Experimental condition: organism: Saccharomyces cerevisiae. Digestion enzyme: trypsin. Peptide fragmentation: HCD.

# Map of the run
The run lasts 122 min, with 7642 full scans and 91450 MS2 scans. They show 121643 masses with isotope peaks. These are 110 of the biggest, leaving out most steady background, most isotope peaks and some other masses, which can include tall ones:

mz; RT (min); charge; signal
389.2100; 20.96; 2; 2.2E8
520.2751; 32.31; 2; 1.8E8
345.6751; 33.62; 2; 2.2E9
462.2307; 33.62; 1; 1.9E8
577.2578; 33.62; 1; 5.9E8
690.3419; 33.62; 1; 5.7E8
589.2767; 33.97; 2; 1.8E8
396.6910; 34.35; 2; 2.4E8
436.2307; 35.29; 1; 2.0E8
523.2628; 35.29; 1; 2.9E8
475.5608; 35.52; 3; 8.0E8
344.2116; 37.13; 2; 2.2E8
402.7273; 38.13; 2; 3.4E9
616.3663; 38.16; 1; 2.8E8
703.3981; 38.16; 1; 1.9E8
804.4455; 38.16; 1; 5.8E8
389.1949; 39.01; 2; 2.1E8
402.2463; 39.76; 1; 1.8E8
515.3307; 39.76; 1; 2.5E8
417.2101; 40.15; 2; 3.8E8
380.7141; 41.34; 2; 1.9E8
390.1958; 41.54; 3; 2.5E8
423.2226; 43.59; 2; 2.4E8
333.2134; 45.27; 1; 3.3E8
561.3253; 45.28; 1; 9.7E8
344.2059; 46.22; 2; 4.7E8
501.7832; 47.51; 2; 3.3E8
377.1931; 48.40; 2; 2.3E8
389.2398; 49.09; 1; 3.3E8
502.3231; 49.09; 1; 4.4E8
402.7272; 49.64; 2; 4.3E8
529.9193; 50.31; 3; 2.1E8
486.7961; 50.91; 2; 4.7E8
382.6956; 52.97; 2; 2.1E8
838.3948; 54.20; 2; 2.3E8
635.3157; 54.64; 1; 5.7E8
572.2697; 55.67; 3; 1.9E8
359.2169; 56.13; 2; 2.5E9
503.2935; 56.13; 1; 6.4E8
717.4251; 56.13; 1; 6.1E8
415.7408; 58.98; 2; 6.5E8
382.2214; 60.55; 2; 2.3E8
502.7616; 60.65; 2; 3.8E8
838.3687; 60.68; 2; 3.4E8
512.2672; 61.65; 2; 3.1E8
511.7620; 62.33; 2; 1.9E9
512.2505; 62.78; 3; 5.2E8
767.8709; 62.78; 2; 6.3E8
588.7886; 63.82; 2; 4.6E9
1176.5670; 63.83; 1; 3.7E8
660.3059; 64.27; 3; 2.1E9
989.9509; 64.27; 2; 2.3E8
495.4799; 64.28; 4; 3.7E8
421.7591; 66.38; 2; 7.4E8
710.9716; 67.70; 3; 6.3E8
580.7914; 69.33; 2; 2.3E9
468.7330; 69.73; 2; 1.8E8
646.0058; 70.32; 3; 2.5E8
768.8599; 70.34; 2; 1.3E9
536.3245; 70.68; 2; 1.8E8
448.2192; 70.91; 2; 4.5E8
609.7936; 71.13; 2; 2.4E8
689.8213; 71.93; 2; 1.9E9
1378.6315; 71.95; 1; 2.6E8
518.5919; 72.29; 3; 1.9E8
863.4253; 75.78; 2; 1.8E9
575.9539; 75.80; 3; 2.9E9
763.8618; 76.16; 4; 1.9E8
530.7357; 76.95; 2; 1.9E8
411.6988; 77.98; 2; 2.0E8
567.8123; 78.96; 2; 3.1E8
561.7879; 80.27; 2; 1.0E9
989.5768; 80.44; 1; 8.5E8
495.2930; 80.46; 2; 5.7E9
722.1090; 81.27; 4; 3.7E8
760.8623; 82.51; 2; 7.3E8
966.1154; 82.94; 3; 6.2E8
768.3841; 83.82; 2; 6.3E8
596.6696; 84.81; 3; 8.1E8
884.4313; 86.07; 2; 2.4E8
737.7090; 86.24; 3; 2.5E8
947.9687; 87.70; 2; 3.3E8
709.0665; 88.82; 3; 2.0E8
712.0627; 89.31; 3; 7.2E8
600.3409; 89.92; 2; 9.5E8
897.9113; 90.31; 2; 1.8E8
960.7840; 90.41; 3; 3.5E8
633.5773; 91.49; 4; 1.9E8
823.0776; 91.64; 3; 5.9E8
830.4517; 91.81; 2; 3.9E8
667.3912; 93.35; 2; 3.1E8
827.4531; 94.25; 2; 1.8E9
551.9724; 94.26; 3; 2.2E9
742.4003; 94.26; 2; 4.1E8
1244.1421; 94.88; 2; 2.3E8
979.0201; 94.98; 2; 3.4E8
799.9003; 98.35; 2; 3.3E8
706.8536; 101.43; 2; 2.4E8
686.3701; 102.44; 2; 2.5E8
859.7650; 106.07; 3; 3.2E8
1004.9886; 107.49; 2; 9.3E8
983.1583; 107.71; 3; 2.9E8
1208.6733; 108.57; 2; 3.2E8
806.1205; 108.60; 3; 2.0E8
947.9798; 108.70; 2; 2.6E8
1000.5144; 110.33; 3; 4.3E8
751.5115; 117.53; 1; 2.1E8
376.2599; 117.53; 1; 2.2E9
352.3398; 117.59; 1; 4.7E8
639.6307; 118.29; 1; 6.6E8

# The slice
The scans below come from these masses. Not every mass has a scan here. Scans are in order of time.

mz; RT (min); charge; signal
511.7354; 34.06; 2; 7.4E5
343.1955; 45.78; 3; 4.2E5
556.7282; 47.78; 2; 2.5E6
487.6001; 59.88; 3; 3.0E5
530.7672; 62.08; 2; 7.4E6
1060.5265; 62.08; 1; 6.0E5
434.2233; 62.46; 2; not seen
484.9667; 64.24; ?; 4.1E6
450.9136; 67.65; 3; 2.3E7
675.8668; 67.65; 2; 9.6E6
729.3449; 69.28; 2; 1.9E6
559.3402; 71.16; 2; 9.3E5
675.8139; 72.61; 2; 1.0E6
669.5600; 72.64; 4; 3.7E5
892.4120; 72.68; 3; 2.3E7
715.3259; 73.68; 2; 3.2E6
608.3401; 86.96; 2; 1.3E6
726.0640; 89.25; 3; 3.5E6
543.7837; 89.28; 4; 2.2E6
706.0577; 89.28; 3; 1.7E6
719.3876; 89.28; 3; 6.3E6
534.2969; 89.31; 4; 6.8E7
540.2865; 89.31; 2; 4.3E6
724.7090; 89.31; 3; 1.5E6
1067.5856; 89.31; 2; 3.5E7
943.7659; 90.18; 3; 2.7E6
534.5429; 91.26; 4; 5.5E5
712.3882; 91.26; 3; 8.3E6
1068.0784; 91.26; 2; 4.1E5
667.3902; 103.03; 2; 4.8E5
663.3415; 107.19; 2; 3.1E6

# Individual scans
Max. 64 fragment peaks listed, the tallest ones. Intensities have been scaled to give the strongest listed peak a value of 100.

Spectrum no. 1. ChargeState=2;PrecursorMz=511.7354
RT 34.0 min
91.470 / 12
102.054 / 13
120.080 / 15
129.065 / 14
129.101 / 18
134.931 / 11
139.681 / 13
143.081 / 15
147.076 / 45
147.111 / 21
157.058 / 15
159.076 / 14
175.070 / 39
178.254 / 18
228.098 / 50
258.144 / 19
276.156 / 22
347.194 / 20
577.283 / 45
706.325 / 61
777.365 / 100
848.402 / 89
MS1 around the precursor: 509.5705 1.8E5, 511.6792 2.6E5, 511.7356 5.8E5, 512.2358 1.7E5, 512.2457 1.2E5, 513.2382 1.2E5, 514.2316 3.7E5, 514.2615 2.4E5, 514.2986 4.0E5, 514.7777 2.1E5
Peptide candidates:
#1 SSAAETEAEK [0.99]
Matched peaks:
* 777.365 = y7
* 848.402 = y8
* 706.325 = y6
* 228.098 = b3-H2O
* 577.283 = y5
* 147.076 = a2
* 175.070 = b2
* 276.156 = y2
* 147.111 = y1
* 347.194 = y3
* 258.144 = y2-H2O
* 129.101 = y1-H2O
* 143.081 = AA internal
* 159.076 = SA internal
* 102.054 = E immonium

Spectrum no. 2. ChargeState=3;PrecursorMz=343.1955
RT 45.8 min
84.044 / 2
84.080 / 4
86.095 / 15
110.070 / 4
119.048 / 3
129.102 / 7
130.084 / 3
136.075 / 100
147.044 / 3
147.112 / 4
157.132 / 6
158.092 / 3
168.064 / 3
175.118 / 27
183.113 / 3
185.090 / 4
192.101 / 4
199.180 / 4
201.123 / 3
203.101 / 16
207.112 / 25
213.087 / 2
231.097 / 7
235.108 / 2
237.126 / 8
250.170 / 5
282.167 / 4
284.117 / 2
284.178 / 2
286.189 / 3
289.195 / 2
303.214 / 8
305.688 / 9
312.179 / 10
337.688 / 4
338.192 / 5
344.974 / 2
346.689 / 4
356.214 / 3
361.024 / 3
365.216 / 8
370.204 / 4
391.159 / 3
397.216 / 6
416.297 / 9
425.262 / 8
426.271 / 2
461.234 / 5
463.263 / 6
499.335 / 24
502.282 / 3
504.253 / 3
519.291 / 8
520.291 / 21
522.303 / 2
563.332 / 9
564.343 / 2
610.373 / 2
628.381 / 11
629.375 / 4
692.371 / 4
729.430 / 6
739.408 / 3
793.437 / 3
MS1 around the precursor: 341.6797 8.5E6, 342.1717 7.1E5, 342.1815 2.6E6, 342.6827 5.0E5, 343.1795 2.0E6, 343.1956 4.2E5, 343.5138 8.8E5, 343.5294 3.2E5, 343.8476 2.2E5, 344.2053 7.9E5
Peptide candidates:
#1 M[+15.9949]KDLVIHR [0.90]
Matched peaks:
* 175.118 = y1
* 86.095 = L/I immonium
* 312.179 = y2
* 425.262 = y3
* 84.080 = K-NH3 immonium
* 110.070 = H immonium
* 391.159 = b3
* 158.092 = y1-NH3
* 504.253 = b4

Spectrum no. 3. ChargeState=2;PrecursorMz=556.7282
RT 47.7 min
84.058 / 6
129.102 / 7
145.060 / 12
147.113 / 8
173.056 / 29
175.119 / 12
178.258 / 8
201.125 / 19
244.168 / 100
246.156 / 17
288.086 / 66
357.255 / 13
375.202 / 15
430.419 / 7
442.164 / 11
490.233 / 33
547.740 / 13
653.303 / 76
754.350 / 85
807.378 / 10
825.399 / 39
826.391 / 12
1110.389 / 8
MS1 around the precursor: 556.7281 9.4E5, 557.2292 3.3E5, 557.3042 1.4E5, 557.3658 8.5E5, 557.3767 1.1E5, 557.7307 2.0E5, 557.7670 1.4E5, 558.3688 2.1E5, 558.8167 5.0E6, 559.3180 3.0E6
Peptide candidates:
#1 DGDATYDEAR [0.99]
Matched peaks:
* 754.350 = y6
* 653.303 = y5
* 288.086 = b3
* 825.399 = y7
* 490.233 = y4
* 173.056 = b2
* 246.156 = y2
* 375.202 = y3
* 145.060 = a2
* 175.119 = y1
* 442.164 = b5-H2O
* 807.378 = y7-H2O

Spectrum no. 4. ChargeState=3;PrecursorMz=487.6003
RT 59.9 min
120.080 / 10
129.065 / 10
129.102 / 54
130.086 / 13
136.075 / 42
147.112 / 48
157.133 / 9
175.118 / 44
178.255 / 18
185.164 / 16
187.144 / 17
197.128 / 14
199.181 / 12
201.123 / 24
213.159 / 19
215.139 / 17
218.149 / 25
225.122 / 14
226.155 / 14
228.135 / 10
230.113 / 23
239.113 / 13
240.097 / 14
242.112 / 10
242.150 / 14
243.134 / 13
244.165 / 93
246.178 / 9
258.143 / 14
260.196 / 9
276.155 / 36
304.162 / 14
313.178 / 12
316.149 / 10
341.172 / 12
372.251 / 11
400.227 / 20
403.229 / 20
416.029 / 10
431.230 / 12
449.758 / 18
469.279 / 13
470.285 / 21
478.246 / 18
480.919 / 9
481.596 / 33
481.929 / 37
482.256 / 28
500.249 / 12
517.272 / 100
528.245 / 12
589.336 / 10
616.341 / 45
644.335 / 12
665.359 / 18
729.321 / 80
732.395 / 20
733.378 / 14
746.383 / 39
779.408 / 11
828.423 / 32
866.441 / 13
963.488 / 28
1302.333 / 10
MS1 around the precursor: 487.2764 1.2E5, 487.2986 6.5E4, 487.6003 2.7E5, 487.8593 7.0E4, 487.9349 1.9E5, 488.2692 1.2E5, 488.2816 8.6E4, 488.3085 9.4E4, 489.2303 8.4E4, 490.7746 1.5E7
Peptide candidates:
#1 QQIKPSYVNVER [0.99]
Matched peaks:
* 517.272 = y4
* 616.341 = y5
* 175.118 = y1
* 136.075 = Y immonium
* 481.929 = precursor-NH3^3
* 481.596 = precursor-H2O^3
* 828.423 = b7-NH3
* 482.256 = y8^2
* 963.488 = y8
* 403.229 = y3
* 665.359 = b6-NH3
* 240.097 = b2-NH3
* 304.162 = y2
* 239.113 = b2-H2O
* 866.441 = y7
* 500.249 = y4-NH3
* 779.408 = y6

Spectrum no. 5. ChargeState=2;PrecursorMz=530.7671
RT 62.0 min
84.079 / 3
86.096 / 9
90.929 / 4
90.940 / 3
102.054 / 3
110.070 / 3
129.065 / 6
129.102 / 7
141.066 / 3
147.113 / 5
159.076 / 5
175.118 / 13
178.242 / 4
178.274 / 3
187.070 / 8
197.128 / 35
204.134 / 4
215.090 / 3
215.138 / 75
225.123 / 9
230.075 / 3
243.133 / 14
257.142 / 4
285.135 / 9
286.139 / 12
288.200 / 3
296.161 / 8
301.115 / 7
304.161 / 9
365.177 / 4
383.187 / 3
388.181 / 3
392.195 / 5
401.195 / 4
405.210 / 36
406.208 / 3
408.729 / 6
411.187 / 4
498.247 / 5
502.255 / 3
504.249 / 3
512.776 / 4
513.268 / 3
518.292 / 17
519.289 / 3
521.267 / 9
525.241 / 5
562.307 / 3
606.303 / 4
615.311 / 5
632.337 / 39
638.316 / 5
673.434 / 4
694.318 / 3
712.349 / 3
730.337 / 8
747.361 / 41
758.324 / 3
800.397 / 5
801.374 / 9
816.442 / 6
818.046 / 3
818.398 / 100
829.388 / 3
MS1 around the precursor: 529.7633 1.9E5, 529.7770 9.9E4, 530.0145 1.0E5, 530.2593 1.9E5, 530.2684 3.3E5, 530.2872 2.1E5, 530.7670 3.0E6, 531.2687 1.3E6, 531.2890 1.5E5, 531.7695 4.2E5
Peptide candidates:
#1 EIADNLTER [0.99]
Matched peaks:
* 818.398 = y7
* 215.138 = a2
* 747.361 = y6
* 632.337 = y5
* 405.210 = y3
* 518.292 = y4
* 243.133 = b2
* 175.118 = y1
* 86.096 = L/I immonium
* 225.123 = b2-H2O
* 304.161 = y2
* 801.374 = y7-NH3
* 187.070 = AD internal
* 730.337 = y6-NH3
* 296.161 = b3-H2O
* 301.115 = ADN internal
* 615.311 = y5-NH3
* 638.316 = b6-H2O
* 159.076 = AD-CO internal
* 365.177 = y6-H2O^2
* 411.187 = b4-H2O
* 230.075 = DN internal
* 388.181 = y3-NH3
* 102.054 = a1

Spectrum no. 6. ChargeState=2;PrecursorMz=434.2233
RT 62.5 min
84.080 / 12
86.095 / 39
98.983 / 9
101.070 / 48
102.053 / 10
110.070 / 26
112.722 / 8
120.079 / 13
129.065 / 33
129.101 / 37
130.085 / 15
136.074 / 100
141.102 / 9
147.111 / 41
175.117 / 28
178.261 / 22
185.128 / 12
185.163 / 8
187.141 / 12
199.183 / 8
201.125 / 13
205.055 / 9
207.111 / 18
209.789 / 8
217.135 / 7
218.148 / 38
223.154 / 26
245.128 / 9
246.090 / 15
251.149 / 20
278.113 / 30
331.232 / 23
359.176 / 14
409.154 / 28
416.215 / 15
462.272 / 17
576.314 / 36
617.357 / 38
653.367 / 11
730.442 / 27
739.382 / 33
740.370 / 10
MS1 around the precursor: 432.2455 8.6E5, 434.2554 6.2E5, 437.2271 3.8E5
Peptide candidates:
#1 GAYNMIAK [0.99]
Matched peaks:
* 136.074 = Y immonium
* 101.070 = a2
* 147.111 = y1
* 86.095 = L/I immonium
* 218.148 = y2
* 129.101 = y1-H2O
* 576.314 = y5
* 739.382 = y6
* 129.065 = b2
* 278.113 = YN internal
* 409.154 = YNM internal
* 331.232 = y3
* 462.272 = y4
* 130.085 = y1-NH3
* 246.090 = NM internal
* 201.125 = y2-NH3
* 185.128 = IA internal
* 84.080 = K-NH3 immonium

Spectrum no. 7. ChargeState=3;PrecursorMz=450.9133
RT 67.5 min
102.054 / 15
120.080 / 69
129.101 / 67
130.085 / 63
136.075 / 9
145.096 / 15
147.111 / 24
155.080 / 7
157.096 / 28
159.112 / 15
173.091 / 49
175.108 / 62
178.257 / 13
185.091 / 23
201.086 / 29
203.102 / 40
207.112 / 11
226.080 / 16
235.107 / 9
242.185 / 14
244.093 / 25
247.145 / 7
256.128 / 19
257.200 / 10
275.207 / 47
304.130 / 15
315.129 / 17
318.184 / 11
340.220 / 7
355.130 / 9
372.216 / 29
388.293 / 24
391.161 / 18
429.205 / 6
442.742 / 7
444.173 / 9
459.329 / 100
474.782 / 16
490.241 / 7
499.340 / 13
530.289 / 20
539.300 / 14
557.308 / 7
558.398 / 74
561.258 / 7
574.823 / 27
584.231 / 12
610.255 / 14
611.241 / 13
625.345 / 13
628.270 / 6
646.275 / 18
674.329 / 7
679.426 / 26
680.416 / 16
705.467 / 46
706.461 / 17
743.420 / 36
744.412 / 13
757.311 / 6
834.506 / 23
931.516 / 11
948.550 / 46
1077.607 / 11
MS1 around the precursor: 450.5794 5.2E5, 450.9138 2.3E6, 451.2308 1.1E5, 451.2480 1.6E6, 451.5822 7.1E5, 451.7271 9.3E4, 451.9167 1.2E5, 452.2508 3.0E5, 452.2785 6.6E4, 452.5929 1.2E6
Peptide candidates:
#1 TTAENEFVALKK [0.99]
Matched peaks:
* 459.329 = y4
* 558.398 = y5
* 120.080 = F immonium
* 129.101 = y1-H2O
* 130.085 = y1-NH3
* 175.108 = a2
* 173.091 = TA internal
* 275.207 = y2
* 948.550 = y8
* 705.467 = y6
* 203.102 = b2
* 201.086 = AE internal
* 574.823 = y10^2
* 244.093 = EN internal
* 147.111 = y1
* 388.293 = y3
* 185.091 = b2-H2O
* 834.506 = y7
* 530.289 = y9-H2O^2
* 256.128 = b3-H2O
* 391.161 = NEF internal
* 646.275 = b6
* 315.129 = AEN internal
* 474.782 = y8^2
* 145.096 = TA-CO internal
* 102.054 = E immonium
* 539.300 = y9^2
* 242.185 = LK internal
* 625.345 = y11^2
* 931.516 = y8-NH3
* 1077.607 = y9
* 318.184 = FVA internal
* 257.200 = y2-H2O
* 444.173 = AENE internal
* 155.080 = TA-H2O internal
* 247.145 = FV internal

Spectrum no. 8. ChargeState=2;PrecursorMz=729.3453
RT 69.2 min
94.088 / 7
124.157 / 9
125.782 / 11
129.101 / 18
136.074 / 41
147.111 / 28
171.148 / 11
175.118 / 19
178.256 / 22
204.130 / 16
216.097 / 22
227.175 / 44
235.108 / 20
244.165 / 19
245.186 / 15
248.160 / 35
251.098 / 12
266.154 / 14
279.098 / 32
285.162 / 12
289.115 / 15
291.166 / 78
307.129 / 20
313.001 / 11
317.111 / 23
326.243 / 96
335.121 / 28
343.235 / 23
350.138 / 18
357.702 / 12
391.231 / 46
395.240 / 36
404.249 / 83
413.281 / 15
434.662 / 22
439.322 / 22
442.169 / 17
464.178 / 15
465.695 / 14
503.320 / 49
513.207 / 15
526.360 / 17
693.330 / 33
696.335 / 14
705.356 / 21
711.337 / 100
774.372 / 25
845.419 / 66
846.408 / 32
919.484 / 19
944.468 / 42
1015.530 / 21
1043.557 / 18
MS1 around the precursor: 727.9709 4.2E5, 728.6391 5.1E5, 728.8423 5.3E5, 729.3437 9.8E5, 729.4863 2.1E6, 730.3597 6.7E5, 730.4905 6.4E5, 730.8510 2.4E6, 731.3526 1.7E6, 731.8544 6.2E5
Peptide candidates:
#1 YDYAVAEQC[+71.0371]PVK as its M+1 isotope [0.80]
Matched peaks:
* 845.419 = y7
* 944.468 = y8
* 136.074 = Y immonium
* 279.098 = b2
* 147.111 = y1
* 774.372 = y6
* 343.235 = y3
* 1015.530 = y9
* 350.138 = DYA internal
* 442.169 = b3
* 513.207 = b4
* 251.098 = a2

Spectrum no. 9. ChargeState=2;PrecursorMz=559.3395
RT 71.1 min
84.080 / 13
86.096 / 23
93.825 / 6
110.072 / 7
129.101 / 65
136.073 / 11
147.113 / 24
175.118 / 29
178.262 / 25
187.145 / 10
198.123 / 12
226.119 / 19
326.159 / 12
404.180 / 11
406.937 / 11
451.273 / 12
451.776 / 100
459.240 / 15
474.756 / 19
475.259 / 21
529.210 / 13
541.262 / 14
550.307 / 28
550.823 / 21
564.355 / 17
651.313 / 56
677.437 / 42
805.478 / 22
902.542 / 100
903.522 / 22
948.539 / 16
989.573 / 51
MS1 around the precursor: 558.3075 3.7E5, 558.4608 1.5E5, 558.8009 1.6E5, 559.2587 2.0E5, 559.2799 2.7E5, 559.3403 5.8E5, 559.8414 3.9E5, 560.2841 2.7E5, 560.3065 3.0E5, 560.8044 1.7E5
Peptide candidates:
#1 KSPQLLIYR [0.99]
Matched peaks:
* 902.542 = y7
* 451.776 = y7^2
* 989.573 = y8
* 677.437 = y5
* 175.118 = y1
* 86.096 = L/I immonium
* 805.478 = y6
* 550.823 = precursor-NH3^2
* 226.119 = PQ internal
* 564.355 = y4
* 84.080 = K-NH3 immonium
* 198.123 = b2-H2O
* 451.273 = y3
* 136.073 = Y immonium

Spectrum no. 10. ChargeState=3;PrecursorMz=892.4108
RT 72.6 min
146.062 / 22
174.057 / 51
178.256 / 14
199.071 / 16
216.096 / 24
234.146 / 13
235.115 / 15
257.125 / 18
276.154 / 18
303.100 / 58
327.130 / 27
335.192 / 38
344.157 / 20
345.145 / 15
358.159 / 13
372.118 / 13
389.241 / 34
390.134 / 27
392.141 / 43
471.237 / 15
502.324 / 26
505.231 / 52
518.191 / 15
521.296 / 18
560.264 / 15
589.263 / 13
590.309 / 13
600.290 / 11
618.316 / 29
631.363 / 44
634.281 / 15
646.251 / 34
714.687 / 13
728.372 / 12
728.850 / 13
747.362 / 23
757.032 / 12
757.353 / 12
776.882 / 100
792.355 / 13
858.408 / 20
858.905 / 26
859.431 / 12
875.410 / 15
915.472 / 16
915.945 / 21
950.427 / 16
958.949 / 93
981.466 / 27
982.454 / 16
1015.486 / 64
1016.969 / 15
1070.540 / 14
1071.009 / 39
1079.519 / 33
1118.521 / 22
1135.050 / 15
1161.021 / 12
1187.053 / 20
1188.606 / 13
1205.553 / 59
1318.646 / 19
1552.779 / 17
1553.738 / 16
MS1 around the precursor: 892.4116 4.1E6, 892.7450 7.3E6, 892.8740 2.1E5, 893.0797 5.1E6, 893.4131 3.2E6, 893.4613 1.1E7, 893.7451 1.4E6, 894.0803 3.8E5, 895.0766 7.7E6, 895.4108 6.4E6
Peptide candidates:
#1 [+42.0106]-MESQQLSNYPHISHGSAC[+71.0371]ASVTSK [0.90]
Matched peaks:
* 776.882 = y15^2
* 958.949 = y18^2
* 1015.486 = y19^2
* 1205.553 = y12
* 303.100 = b2
* 174.057 = b1
* 1071.009 = y20-NH3^2
* 335.192 = y3
* 646.251 = b5
* 1079.519 = y20^2
* 981.466 = y10
* 390.134 = b3
* 858.905 = y16^2 13C
* 216.096 = SQ internal
* 1118.521 = y11
* 146.062 = a1
* 858.408 = y16^2
* 344.157 = SQQ internal
* 1187.053 = y22^2
* 1318.646 = y13
* 257.125 = QQ internal
* 521.296 = y5
* 1552.779 = y15
* 950.427 = y18-NH3^2
* 1135.050 = y21-NH3^2
* 518.191 = b4
* 372.118 = b3-H2O
* 234.146 = y2

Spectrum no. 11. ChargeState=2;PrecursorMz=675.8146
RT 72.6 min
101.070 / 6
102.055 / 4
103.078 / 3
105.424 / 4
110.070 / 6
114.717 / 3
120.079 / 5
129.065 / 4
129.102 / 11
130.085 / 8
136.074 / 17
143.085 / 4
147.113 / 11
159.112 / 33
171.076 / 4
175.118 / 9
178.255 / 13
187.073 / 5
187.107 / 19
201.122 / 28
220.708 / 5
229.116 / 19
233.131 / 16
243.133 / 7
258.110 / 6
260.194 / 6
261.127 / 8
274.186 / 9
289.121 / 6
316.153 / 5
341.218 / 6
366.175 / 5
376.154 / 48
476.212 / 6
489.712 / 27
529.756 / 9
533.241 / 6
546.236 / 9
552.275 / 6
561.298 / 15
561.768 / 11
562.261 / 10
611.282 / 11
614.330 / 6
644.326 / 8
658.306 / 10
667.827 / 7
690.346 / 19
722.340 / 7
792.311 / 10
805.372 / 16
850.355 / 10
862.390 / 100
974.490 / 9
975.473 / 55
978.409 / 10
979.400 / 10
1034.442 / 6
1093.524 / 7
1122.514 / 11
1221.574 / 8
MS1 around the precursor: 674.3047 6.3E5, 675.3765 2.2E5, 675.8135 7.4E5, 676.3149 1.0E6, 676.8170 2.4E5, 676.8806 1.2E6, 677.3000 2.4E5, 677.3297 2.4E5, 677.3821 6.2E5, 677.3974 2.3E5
Peptide candidates:
#1 DIM[+15.9949]IGDEASEVR [0.99]
Matched peaks:
* 862.390 = y8
* 975.473 = y9
* 376.154 = b3
* 201.122 = a2
* 229.116 = b2
* 690.346 = y6
* 233.131 = IM[+15.9949]-CO internal
* 805.372 = y7
* 561.298 = y5
* 1122.514 = y10
* 561.768 = y10^2
* 529.756 = y10-CH4SO^2
* 274.186 = y2
* 175.118 = y1
* 261.127 = IM[+15.9949] internal
* 316.153 = SEV internal
* 102.055 = E immonium

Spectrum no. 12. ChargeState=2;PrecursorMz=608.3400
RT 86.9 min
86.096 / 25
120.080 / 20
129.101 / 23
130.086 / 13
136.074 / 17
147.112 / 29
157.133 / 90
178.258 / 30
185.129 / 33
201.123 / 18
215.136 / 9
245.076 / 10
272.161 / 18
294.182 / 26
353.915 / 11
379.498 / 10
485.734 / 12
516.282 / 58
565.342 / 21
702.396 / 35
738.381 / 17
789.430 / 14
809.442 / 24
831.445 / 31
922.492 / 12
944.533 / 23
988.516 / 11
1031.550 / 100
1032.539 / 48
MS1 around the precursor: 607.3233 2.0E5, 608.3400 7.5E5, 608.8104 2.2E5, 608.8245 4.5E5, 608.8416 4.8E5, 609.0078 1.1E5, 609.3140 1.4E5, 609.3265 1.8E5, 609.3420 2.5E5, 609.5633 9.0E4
Peptide candidates:
#1 AISLEHTGIFK [0.99]
Matched peaks:
* 1031.550 = y9
* 157.133 = a2
* 516.282 = y9^2
* 702.396 = y6
* 185.129 = b2
* 831.445 = y7
* 147.112 = y1
* 294.182 = y2
* 86.096 = L/I immonium
* 944.533 = y8
* 565.342 = y5
* 120.080 = F immonium
* 201.123 = IS internal
* 272.161 = b3
* 130.086 = y1-NH3
* 922.492 = b9

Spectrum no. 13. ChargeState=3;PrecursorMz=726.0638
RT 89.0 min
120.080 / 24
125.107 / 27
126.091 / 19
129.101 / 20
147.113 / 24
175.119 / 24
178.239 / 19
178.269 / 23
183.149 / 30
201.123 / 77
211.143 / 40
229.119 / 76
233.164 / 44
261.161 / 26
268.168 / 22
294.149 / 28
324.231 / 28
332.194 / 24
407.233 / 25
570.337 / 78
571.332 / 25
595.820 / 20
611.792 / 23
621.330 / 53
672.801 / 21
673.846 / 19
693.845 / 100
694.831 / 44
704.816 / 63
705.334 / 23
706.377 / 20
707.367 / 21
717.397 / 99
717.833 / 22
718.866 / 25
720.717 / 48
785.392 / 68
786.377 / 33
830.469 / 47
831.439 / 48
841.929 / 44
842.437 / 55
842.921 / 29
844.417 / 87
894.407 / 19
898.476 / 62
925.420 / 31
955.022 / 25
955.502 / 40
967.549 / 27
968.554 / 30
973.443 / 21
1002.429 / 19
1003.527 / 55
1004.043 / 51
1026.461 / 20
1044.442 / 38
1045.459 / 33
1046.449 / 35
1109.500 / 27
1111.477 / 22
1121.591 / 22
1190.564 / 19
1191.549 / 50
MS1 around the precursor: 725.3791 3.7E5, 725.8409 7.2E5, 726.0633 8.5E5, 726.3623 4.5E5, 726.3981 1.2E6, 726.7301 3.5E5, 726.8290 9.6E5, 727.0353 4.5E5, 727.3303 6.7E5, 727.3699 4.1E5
Peptide candidates:
#1 K[+42.0106]PILISAAEEDHIFPANLR [0.60]
#2 [+42.0106]-KPILISAAEEDHIFPANLR [0.15]
The site of the modification is ambiguous.
Matched peaks, assuming the first:
* 717.397 = y6
* 570.337 = y5
* 785.392 = y14^2
* 898.476 = y16^2
* 1003.527 = y18^2
* 842.437 = y15^2 13C
* 841.929 = y15^2
* 968.554 = y8 13C
* 324.231 = PIL internal
* 967.549 = y8
* 955.022 = y17^2
* 407.233 = y7-NH3^2
* 175.119 = y1
* 120.080 = F immonium
* 268.168 = b2
* 673.846 = b12^2
* 126.091 = K(ac)-NH3 immonium

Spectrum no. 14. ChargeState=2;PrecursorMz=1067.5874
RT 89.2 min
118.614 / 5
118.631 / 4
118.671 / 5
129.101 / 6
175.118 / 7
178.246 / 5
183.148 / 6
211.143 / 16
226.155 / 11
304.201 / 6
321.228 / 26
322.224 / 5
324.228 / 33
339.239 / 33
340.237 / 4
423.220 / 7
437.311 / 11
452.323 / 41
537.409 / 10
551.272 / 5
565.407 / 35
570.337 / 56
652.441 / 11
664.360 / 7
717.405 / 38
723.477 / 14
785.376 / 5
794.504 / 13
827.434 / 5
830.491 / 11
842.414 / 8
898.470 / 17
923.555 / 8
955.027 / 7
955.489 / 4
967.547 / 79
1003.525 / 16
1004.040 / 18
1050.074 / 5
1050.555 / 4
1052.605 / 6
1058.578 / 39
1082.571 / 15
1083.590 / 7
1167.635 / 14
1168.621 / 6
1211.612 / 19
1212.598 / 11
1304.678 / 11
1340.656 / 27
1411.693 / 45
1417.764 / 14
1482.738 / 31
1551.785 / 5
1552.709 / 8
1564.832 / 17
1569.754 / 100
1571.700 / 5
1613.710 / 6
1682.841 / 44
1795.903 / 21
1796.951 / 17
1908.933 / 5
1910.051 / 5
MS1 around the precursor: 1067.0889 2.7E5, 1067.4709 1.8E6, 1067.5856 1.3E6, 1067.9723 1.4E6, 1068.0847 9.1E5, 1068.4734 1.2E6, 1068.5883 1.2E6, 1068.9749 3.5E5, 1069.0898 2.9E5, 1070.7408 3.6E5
Peptide candidates:
#1 KPILISAAEEDHIFPANLR [0.99]
Matched peaks:
* 1569.754 = y14
* 967.547 = y8
* 570.337 = y5
* 1411.693 = y12
* 1682.841 = y15
* 452.323 = b4
* 1058.578 = precursor-H2O^2
* 717.405 = y6
* 565.407 = b5
* 324.228 = PIL internal
* 339.239 = b3
* 1482.738 = y13
* 1340.656 = y11
* 321.228 = b3-H2O
* 1795.903 = y16
* 1211.612 = y10
* 898.470 = y16^2
* 1564.832 = b14
* 1003.525 = y18^2
* 211.143 = PI internal
* 1082.571 = y9
* 1417.764 = b13
* 1167.635 = b11
* 723.477 = b7
* 794.504 = b8
* 226.155 = b2
* 1304.678 = b12
* 830.491 = y7
* 652.441 = b6
* 437.311 = PILI internal
* 537.409 = a5
* 923.555 = b9
* 1552.709 = y14-NH3
* 955.027 = y17^2
* 175.118 = y1
* 1052.605 = b10
* 183.148 = PI-CO internal
* 785.376 = y14^2

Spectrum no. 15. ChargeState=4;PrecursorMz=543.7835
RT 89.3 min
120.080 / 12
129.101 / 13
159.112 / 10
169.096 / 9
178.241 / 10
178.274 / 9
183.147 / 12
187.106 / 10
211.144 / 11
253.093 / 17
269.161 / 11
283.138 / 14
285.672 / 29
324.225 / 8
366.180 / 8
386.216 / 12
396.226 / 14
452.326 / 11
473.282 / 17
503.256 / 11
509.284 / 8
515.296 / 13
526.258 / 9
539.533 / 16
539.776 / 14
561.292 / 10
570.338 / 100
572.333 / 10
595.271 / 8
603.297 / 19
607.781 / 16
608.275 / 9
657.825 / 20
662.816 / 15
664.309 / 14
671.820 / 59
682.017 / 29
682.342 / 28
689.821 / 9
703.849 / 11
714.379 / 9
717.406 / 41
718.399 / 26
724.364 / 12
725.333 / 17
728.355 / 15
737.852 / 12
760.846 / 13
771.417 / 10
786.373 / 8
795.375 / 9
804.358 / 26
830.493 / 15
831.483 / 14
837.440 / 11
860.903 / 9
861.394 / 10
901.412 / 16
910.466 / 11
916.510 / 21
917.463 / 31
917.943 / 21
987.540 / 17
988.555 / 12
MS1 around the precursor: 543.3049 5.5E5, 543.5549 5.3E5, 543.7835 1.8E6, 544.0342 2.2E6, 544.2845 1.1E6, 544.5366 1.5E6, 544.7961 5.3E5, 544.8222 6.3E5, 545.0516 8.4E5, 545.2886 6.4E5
Relative to scan 14, this peptide measures about 37.94 Da heavier. Recurring here: scan 14's b4, y5, y6 and y7. Moved by the same mass, divided by the ion's charge: that scan's y14^2 to 804.358.
Peptide candidates:
#1 KPILISAAEEDHIFPANLR with a calcium ion in place of two protons (+37.947 Da); the site is not settled [0.90]
Matched peaks:
* 570.338 = y5
* 671.820 = b12^2
* 717.406 = y6
* 285.672 = y5^2
* 682.017 = y18^3
* 804.358 = y14^2
* 603.297 = b11^2
* 473.282 = y4
* 253.093 = DH internal
* 725.333 = y12^2
* 539.533 = precursor-NH3^4
* 728.355 = b13^2
* 830.493 = y7
* 662.816 = b12-H2O^2
* 396.226 = PANL internal
* 760.846 = y13^2
* 120.080 = F immonium
* 452.326 = b4
* 211.144 = PI internal
* 860.903 = y15^2
* 169.096 = PA internal
* 366.180 = DHI internal

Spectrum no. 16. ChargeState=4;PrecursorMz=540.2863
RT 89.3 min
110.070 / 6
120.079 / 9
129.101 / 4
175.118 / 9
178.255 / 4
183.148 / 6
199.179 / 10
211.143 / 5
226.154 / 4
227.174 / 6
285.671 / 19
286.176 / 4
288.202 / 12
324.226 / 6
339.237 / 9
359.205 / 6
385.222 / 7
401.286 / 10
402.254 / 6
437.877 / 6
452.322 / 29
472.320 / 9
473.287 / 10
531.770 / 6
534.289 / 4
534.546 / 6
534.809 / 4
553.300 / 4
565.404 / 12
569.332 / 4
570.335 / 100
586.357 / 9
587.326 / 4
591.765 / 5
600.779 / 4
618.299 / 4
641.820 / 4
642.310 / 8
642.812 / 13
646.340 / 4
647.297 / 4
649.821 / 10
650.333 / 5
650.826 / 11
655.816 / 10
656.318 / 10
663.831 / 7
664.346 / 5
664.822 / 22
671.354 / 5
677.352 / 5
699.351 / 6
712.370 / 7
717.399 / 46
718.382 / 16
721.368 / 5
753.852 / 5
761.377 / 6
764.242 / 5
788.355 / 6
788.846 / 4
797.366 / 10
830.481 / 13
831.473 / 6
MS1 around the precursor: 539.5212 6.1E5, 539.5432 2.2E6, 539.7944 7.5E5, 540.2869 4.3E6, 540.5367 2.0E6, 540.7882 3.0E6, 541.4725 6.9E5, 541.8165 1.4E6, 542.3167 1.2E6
Against scan 14, the neutral mass is about 23.96 Da heavier. The peaks in common include scan 14's b2, b3, b4, b5, y1, y5, y6 and y7. Shifted by that mass, divided by the ion's charge: scan 14's y14^2 to 797.366.
Peptide candidates:
#1 KPILISAAEEDHIFPANLR with an aluminium ion in place of three protons (+23.958 Da) (unlocalised) [0.90]
Matched peaks:
* 570.335 = y5
* 717.399 = y6
* 452.322 = b4
* 664.822 = b12^2
* 285.671 = y5^2
* 830.481 = y7
* 288.202 = y2
* 565.404 = b5
* 199.179 = IL-CO internal
* 473.287 = y4
* 797.366 = y14^2
* 656.318 = b12-NH3^2
* 655.816 = b12-H2O^2
* 339.237 = b3
* 175.118 = y1
* 120.079 = F immonium
* 712.370 = b13-H2O^2
* 385.222 = y3-NH3
* 110.070 = H immonium
* 359.205 = y6^2
* 227.174 = IL internal
* 183.148 = PI-CO internal
* 402.254 = y3
* 788.355 = y14-H2O^2
* 324.226 = PIL internal
* 211.143 = PI internal
* 721.368 = b13^2
* 753.852 = y13^2
* 677.352 = y18^3
* 553.300 = y5-NH3
* 788.846 = y14-NH3^2
* 618.299 = y10^2
* 226.154 = b2

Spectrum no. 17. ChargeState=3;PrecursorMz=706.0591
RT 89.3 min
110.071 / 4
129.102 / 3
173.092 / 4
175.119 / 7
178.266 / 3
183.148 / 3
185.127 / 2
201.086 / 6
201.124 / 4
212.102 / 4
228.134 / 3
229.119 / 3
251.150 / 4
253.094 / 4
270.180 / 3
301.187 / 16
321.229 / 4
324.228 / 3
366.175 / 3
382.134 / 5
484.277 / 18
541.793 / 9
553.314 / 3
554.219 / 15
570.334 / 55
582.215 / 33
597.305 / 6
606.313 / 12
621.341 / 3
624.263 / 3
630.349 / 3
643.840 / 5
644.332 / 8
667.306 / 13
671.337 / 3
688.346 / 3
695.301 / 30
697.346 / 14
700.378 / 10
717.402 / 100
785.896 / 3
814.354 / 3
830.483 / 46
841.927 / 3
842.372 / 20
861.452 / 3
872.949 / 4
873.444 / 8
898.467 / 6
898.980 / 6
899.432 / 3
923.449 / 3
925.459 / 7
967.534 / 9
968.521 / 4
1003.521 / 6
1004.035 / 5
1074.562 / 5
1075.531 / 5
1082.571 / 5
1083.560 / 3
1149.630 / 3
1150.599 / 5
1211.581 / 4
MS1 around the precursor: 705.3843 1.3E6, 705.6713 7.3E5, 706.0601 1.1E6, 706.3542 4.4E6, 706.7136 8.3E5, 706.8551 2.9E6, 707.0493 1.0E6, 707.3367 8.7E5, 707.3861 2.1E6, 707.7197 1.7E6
Peptide candidates: no peptide assigned

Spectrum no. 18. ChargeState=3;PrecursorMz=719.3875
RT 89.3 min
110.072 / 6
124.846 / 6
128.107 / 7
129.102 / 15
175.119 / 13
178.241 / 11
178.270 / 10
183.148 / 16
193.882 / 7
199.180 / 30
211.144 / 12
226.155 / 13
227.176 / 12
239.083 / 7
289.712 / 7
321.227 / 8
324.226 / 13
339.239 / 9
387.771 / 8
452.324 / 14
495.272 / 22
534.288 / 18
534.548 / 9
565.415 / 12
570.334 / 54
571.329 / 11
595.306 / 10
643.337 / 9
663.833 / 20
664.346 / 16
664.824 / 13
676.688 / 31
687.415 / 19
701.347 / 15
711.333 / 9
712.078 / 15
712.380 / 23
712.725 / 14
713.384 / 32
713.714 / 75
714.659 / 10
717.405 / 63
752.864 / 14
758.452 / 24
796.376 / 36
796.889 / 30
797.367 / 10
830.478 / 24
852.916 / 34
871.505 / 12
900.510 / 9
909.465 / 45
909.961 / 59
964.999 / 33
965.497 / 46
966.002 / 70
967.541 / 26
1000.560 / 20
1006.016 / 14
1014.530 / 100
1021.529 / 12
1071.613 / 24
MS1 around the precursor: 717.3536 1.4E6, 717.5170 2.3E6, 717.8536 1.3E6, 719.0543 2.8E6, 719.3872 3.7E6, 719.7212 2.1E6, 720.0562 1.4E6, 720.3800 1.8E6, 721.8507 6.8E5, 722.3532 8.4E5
Against scan 14, the neutral mass is about 21.98 Da heavier. Shared peaks include scan 14's b2, b3, b4, y1, y5, y6, y7 and y8. Shifted by that mass, divided by the ion's charge: scan 14's y14^2 to 796.376, y16^2 to 909.465, y17^2 to 966.002, y18^2 to 1014.530.
Peptide candidates:
#1 KPILISAAEEDHIFPANLR plus a sodium ion in place of a proton (+21.982 Da), site not determined [0.90]
Matched peaks:
* 1014.530 = y18^2
* 713.714 = precursor-NH3^3
* 966.002 = y17^2
* 717.405 = y6
* 909.961 = y16^2 13C
* 570.334 = y5
* 909.465 = y16^2
* 796.376 = y14^2
* 852.916 = y15^2
* 713.384 = precursor-H2O^3
* 676.688 = y18^3
* 199.180 = IL-CO internal
* 967.541 = y8
* 830.478 = y7
* 495.272 = HIFP internal
* 663.833 = b12^2
* 183.148 = PI-CO internal
* 752.864 = y13^2
* 452.324 = b4
* 1006.016 = y18-NH3^2
* 226.155 = b2
* 324.226 = PIL internal
* 175.119 = y1
* 227.176 = IL internal
* 211.144 = PI internal
* 595.306 = b11^2
* 339.239 = b3
* 321.227 = b3-H2O
* 110.072 = H immonium

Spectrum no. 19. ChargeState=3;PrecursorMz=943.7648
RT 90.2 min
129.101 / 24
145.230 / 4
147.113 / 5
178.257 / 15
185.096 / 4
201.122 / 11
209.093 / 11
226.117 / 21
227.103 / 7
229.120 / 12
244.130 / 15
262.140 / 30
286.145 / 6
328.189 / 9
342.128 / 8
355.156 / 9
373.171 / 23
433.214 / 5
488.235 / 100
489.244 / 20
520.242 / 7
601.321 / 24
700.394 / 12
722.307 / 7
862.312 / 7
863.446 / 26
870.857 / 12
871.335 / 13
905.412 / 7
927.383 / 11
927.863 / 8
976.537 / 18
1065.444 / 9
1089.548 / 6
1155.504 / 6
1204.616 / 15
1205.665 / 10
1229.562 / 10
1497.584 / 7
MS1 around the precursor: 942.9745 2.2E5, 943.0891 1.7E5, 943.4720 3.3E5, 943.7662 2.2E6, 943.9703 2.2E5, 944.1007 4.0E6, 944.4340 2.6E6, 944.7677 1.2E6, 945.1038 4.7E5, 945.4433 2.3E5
Peptide candidates:
#1 DKEFSDDLDDDDSKDIIYVLPEDK [0.99]
Matched peaks:
* 488.235 = y4
* 262.140 = y2
* 863.446 = y7
* 129.101 = y1-H2O
* 601.321 = y5
* 373.171 = b3
* 226.117 = b2-H2O
* 976.537 = y8
* 244.130 = b2
* 700.394 = y6
* 229.120 = DL internal
* 201.122 = DL-CO internal
* 927.383 = b16^2
* 1065.444 = b9
* 355.156 = b3-H2O
* 342.128 = PED internal
* 520.242 = b4
* 722.307 = b6
* 227.103 = b2-NH3
* 147.113 = y1

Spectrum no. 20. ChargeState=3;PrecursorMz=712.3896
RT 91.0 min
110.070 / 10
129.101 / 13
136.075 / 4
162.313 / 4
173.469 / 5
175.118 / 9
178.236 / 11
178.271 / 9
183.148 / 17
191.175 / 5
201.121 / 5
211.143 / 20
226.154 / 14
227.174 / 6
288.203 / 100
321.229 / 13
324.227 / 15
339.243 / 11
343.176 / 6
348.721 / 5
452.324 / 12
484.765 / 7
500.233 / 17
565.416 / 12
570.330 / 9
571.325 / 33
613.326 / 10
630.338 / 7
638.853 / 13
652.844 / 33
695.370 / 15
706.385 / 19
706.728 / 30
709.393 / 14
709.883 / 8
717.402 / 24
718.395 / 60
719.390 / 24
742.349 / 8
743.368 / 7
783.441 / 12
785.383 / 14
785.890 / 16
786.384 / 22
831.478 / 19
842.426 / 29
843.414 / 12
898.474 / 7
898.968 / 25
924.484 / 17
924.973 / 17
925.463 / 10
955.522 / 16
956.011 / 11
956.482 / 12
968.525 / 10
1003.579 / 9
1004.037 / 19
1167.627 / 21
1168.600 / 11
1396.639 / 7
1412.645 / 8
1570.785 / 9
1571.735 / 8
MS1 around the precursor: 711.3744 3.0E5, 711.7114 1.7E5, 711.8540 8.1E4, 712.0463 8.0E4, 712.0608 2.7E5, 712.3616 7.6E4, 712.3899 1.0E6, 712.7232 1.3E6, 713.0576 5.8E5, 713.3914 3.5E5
Against scan 14, the neutral mass is about 0.99 Da heavier. Recurring here: that scan's b2, b3, b4, b5, b11 and y1. Moved by the same mass, divided by the ion's charge: that scan's y5 to 571.325, y6 to 718.395, y7 to 831.478, y8 to 968.525, y16^2 to 898.968.
Peptide candidates:
#1 KPILISAAEEDHIFPAN[+0.9840]LR [0.99]
Matched peaks:
* 288.203 = y2
* 718.395 = y6
* 571.325 = y5
* 652.844 = b12^2
* 706.728 = precursor-NH3^3
* 842.426 = y15^2
* 898.968 = y16^2
* 1167.627 = b11
* 831.478 = y7
* 1004.037 = y18^2
* 706.385 = precursor-H2O^3
* 924.484 = b17^2
* 785.890 = y14^2
* 955.522 = y17^2
* 709.393 = b13^2
* 226.154 = b2
* 321.229 = b3-H2O
* 452.324 = b4
* 565.416 = b5
* 339.243 = b3
* 968.525 = y8
* 110.070 = H immonium
* 1570.785 = y14
* 175.118 = y1
* 742.349 = y13^2
* 484.765 = y8^2

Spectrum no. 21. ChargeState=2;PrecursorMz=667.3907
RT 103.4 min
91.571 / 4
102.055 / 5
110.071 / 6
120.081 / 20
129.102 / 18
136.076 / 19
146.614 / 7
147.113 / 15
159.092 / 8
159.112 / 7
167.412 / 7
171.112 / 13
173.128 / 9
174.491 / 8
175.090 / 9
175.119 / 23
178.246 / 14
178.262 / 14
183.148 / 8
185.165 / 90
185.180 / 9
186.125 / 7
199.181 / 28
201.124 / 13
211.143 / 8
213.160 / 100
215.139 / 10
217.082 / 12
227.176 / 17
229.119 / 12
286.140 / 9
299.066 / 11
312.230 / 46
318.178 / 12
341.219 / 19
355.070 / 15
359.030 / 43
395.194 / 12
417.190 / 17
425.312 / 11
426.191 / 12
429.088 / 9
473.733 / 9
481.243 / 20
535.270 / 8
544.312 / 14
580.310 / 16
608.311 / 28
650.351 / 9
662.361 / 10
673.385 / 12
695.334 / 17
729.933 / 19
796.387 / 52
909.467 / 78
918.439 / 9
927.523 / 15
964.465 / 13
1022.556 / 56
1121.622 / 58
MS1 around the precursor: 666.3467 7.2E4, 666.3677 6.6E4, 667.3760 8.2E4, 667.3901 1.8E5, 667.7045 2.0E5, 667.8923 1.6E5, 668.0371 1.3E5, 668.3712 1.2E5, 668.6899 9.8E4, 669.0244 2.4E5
Peptide candidates:
#1 VIVILTDVYGNK [0.99]
Matched peaks:
* 213.160 = b2
* 185.165 = a2
* 909.467 = y8
* 1121.622 = y10
* 1022.556 = y9
* 796.387 = y7
* 312.230 = b3
* 199.181 = IL-CO internal
* 481.243 = y4
* 136.076 = Y immonium
* 129.102 = y1-H2O
* 227.176 = IL internal
* 695.334 = y6
* 580.310 = y5
* 147.113 = y1
* 217.082 = TD internal
* 318.178 = y3
* 425.312 = b4
* 215.139 = LT internal

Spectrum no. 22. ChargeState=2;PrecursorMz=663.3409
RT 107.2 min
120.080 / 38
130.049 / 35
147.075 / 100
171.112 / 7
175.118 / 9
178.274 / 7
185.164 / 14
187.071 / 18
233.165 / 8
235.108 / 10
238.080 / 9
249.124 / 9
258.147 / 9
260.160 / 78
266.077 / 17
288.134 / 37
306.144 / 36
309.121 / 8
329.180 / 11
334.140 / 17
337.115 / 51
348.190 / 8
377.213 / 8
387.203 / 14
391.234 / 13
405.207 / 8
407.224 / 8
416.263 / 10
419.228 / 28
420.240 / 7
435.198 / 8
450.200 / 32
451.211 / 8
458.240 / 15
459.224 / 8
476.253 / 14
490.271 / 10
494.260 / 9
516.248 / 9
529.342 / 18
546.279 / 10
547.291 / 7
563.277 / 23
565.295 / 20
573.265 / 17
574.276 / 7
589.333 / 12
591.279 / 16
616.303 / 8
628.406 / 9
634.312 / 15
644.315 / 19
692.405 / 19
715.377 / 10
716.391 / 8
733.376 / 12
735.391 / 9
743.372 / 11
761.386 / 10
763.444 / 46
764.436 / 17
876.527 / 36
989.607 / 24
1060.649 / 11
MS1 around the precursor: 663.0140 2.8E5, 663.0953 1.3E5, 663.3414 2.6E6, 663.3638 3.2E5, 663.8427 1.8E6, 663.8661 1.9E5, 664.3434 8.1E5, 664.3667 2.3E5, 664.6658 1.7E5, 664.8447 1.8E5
Peptide candidates:
#1 GEFTGVAVASFLQ [0.99]
Matched peaks:
* 147.075 = y1
* 260.160 = y2
* 120.080 = F immonium
* 306.144 = a3
* 130.049 = y1-NH3
* 419.228 = ASFL internal
* 563.277 = a6
* 565.295 = y5
* 644.315 = b7-H2O
* 187.071 = b2
* 334.140 = b3
* 573.265 = b6-H2O
* 591.279 = b6
* 476.253 = y4-H2O
* 743.372 = b8-H2O
* 329.180 = TGVA internal
* 235.108 = SF internal
* 761.386 = b8
* 735.391 = y7
* 249.124 = FT internal
* 494.260 = y4
* 348.190 = SFL internal
* 407.224 = y3
* 547.291 = y5-H2O
* 171.112 = VA internal

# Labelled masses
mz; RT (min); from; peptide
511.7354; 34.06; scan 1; SSAAETEAEK
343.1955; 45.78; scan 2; M[+15.9949]KDLVIHR
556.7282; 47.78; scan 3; DGDATYDEAR
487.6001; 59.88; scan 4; QQIKPSYVNVER
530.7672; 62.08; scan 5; EIADNLTER
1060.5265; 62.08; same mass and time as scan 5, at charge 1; EIADNLTER
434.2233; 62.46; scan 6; GAYNMIAK
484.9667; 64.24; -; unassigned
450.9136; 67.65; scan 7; TTAENEFVALKK
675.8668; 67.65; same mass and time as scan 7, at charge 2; TTAENEFVALKK
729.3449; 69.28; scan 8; YDYAVAEQC[+71.0371]PVK as its M+1 isotope (uncertain)
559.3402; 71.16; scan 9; KSPQLLIYR
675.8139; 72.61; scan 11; DIM[+15.9949]IGDEASEVR
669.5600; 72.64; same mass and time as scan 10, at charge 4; [+42.0106]-MESQQLSNYPHISHGSAC[+71.0371]ASVTSK
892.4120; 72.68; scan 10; [+42.0106]-MESQQLSNYPHISHGSAC[+71.0371]ASVTSK
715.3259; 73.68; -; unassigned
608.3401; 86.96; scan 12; AISLEHTGIFK
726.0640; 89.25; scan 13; K[+42.0106]PILISAAEEDHIFPANLR (uncertain)
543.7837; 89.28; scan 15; KPILISAAEEDHIFPANLR plus a calcium ion in place of two protons (+37.947 Da), site not determined
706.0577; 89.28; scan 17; unassigned
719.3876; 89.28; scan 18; KPILISAAEEDHIFPANLR + a sodium ion in place of a proton (+21.982 Da) (site open)
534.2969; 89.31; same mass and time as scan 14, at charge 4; KPILISAAEEDHIFPANLR
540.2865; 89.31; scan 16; KPILISAAEEDHIFPANLR with an aluminium ion in place of three protons (+23.958 Da) (unlocalised)
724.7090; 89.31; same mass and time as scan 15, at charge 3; KPILISAAEEDHIFPANLR + a calcium ion in place of two protons (+37.947 Da) (site open)
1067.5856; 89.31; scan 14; KPILISAAEEDHIFPANLR
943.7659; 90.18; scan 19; DKEFSDDLDDDDSKDIIYVLPEDK
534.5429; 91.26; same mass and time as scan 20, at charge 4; KPILISAAEEDHIFPAN[+0.9840]LR
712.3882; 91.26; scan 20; KPILISAAEEDHIFPAN[+0.9840]LR
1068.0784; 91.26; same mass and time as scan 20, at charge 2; KPILISAAEEDHIFPAN[+0.9840]LR
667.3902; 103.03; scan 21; VIVILTDVYGNK
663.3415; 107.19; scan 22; GEFTGVAVASFLQ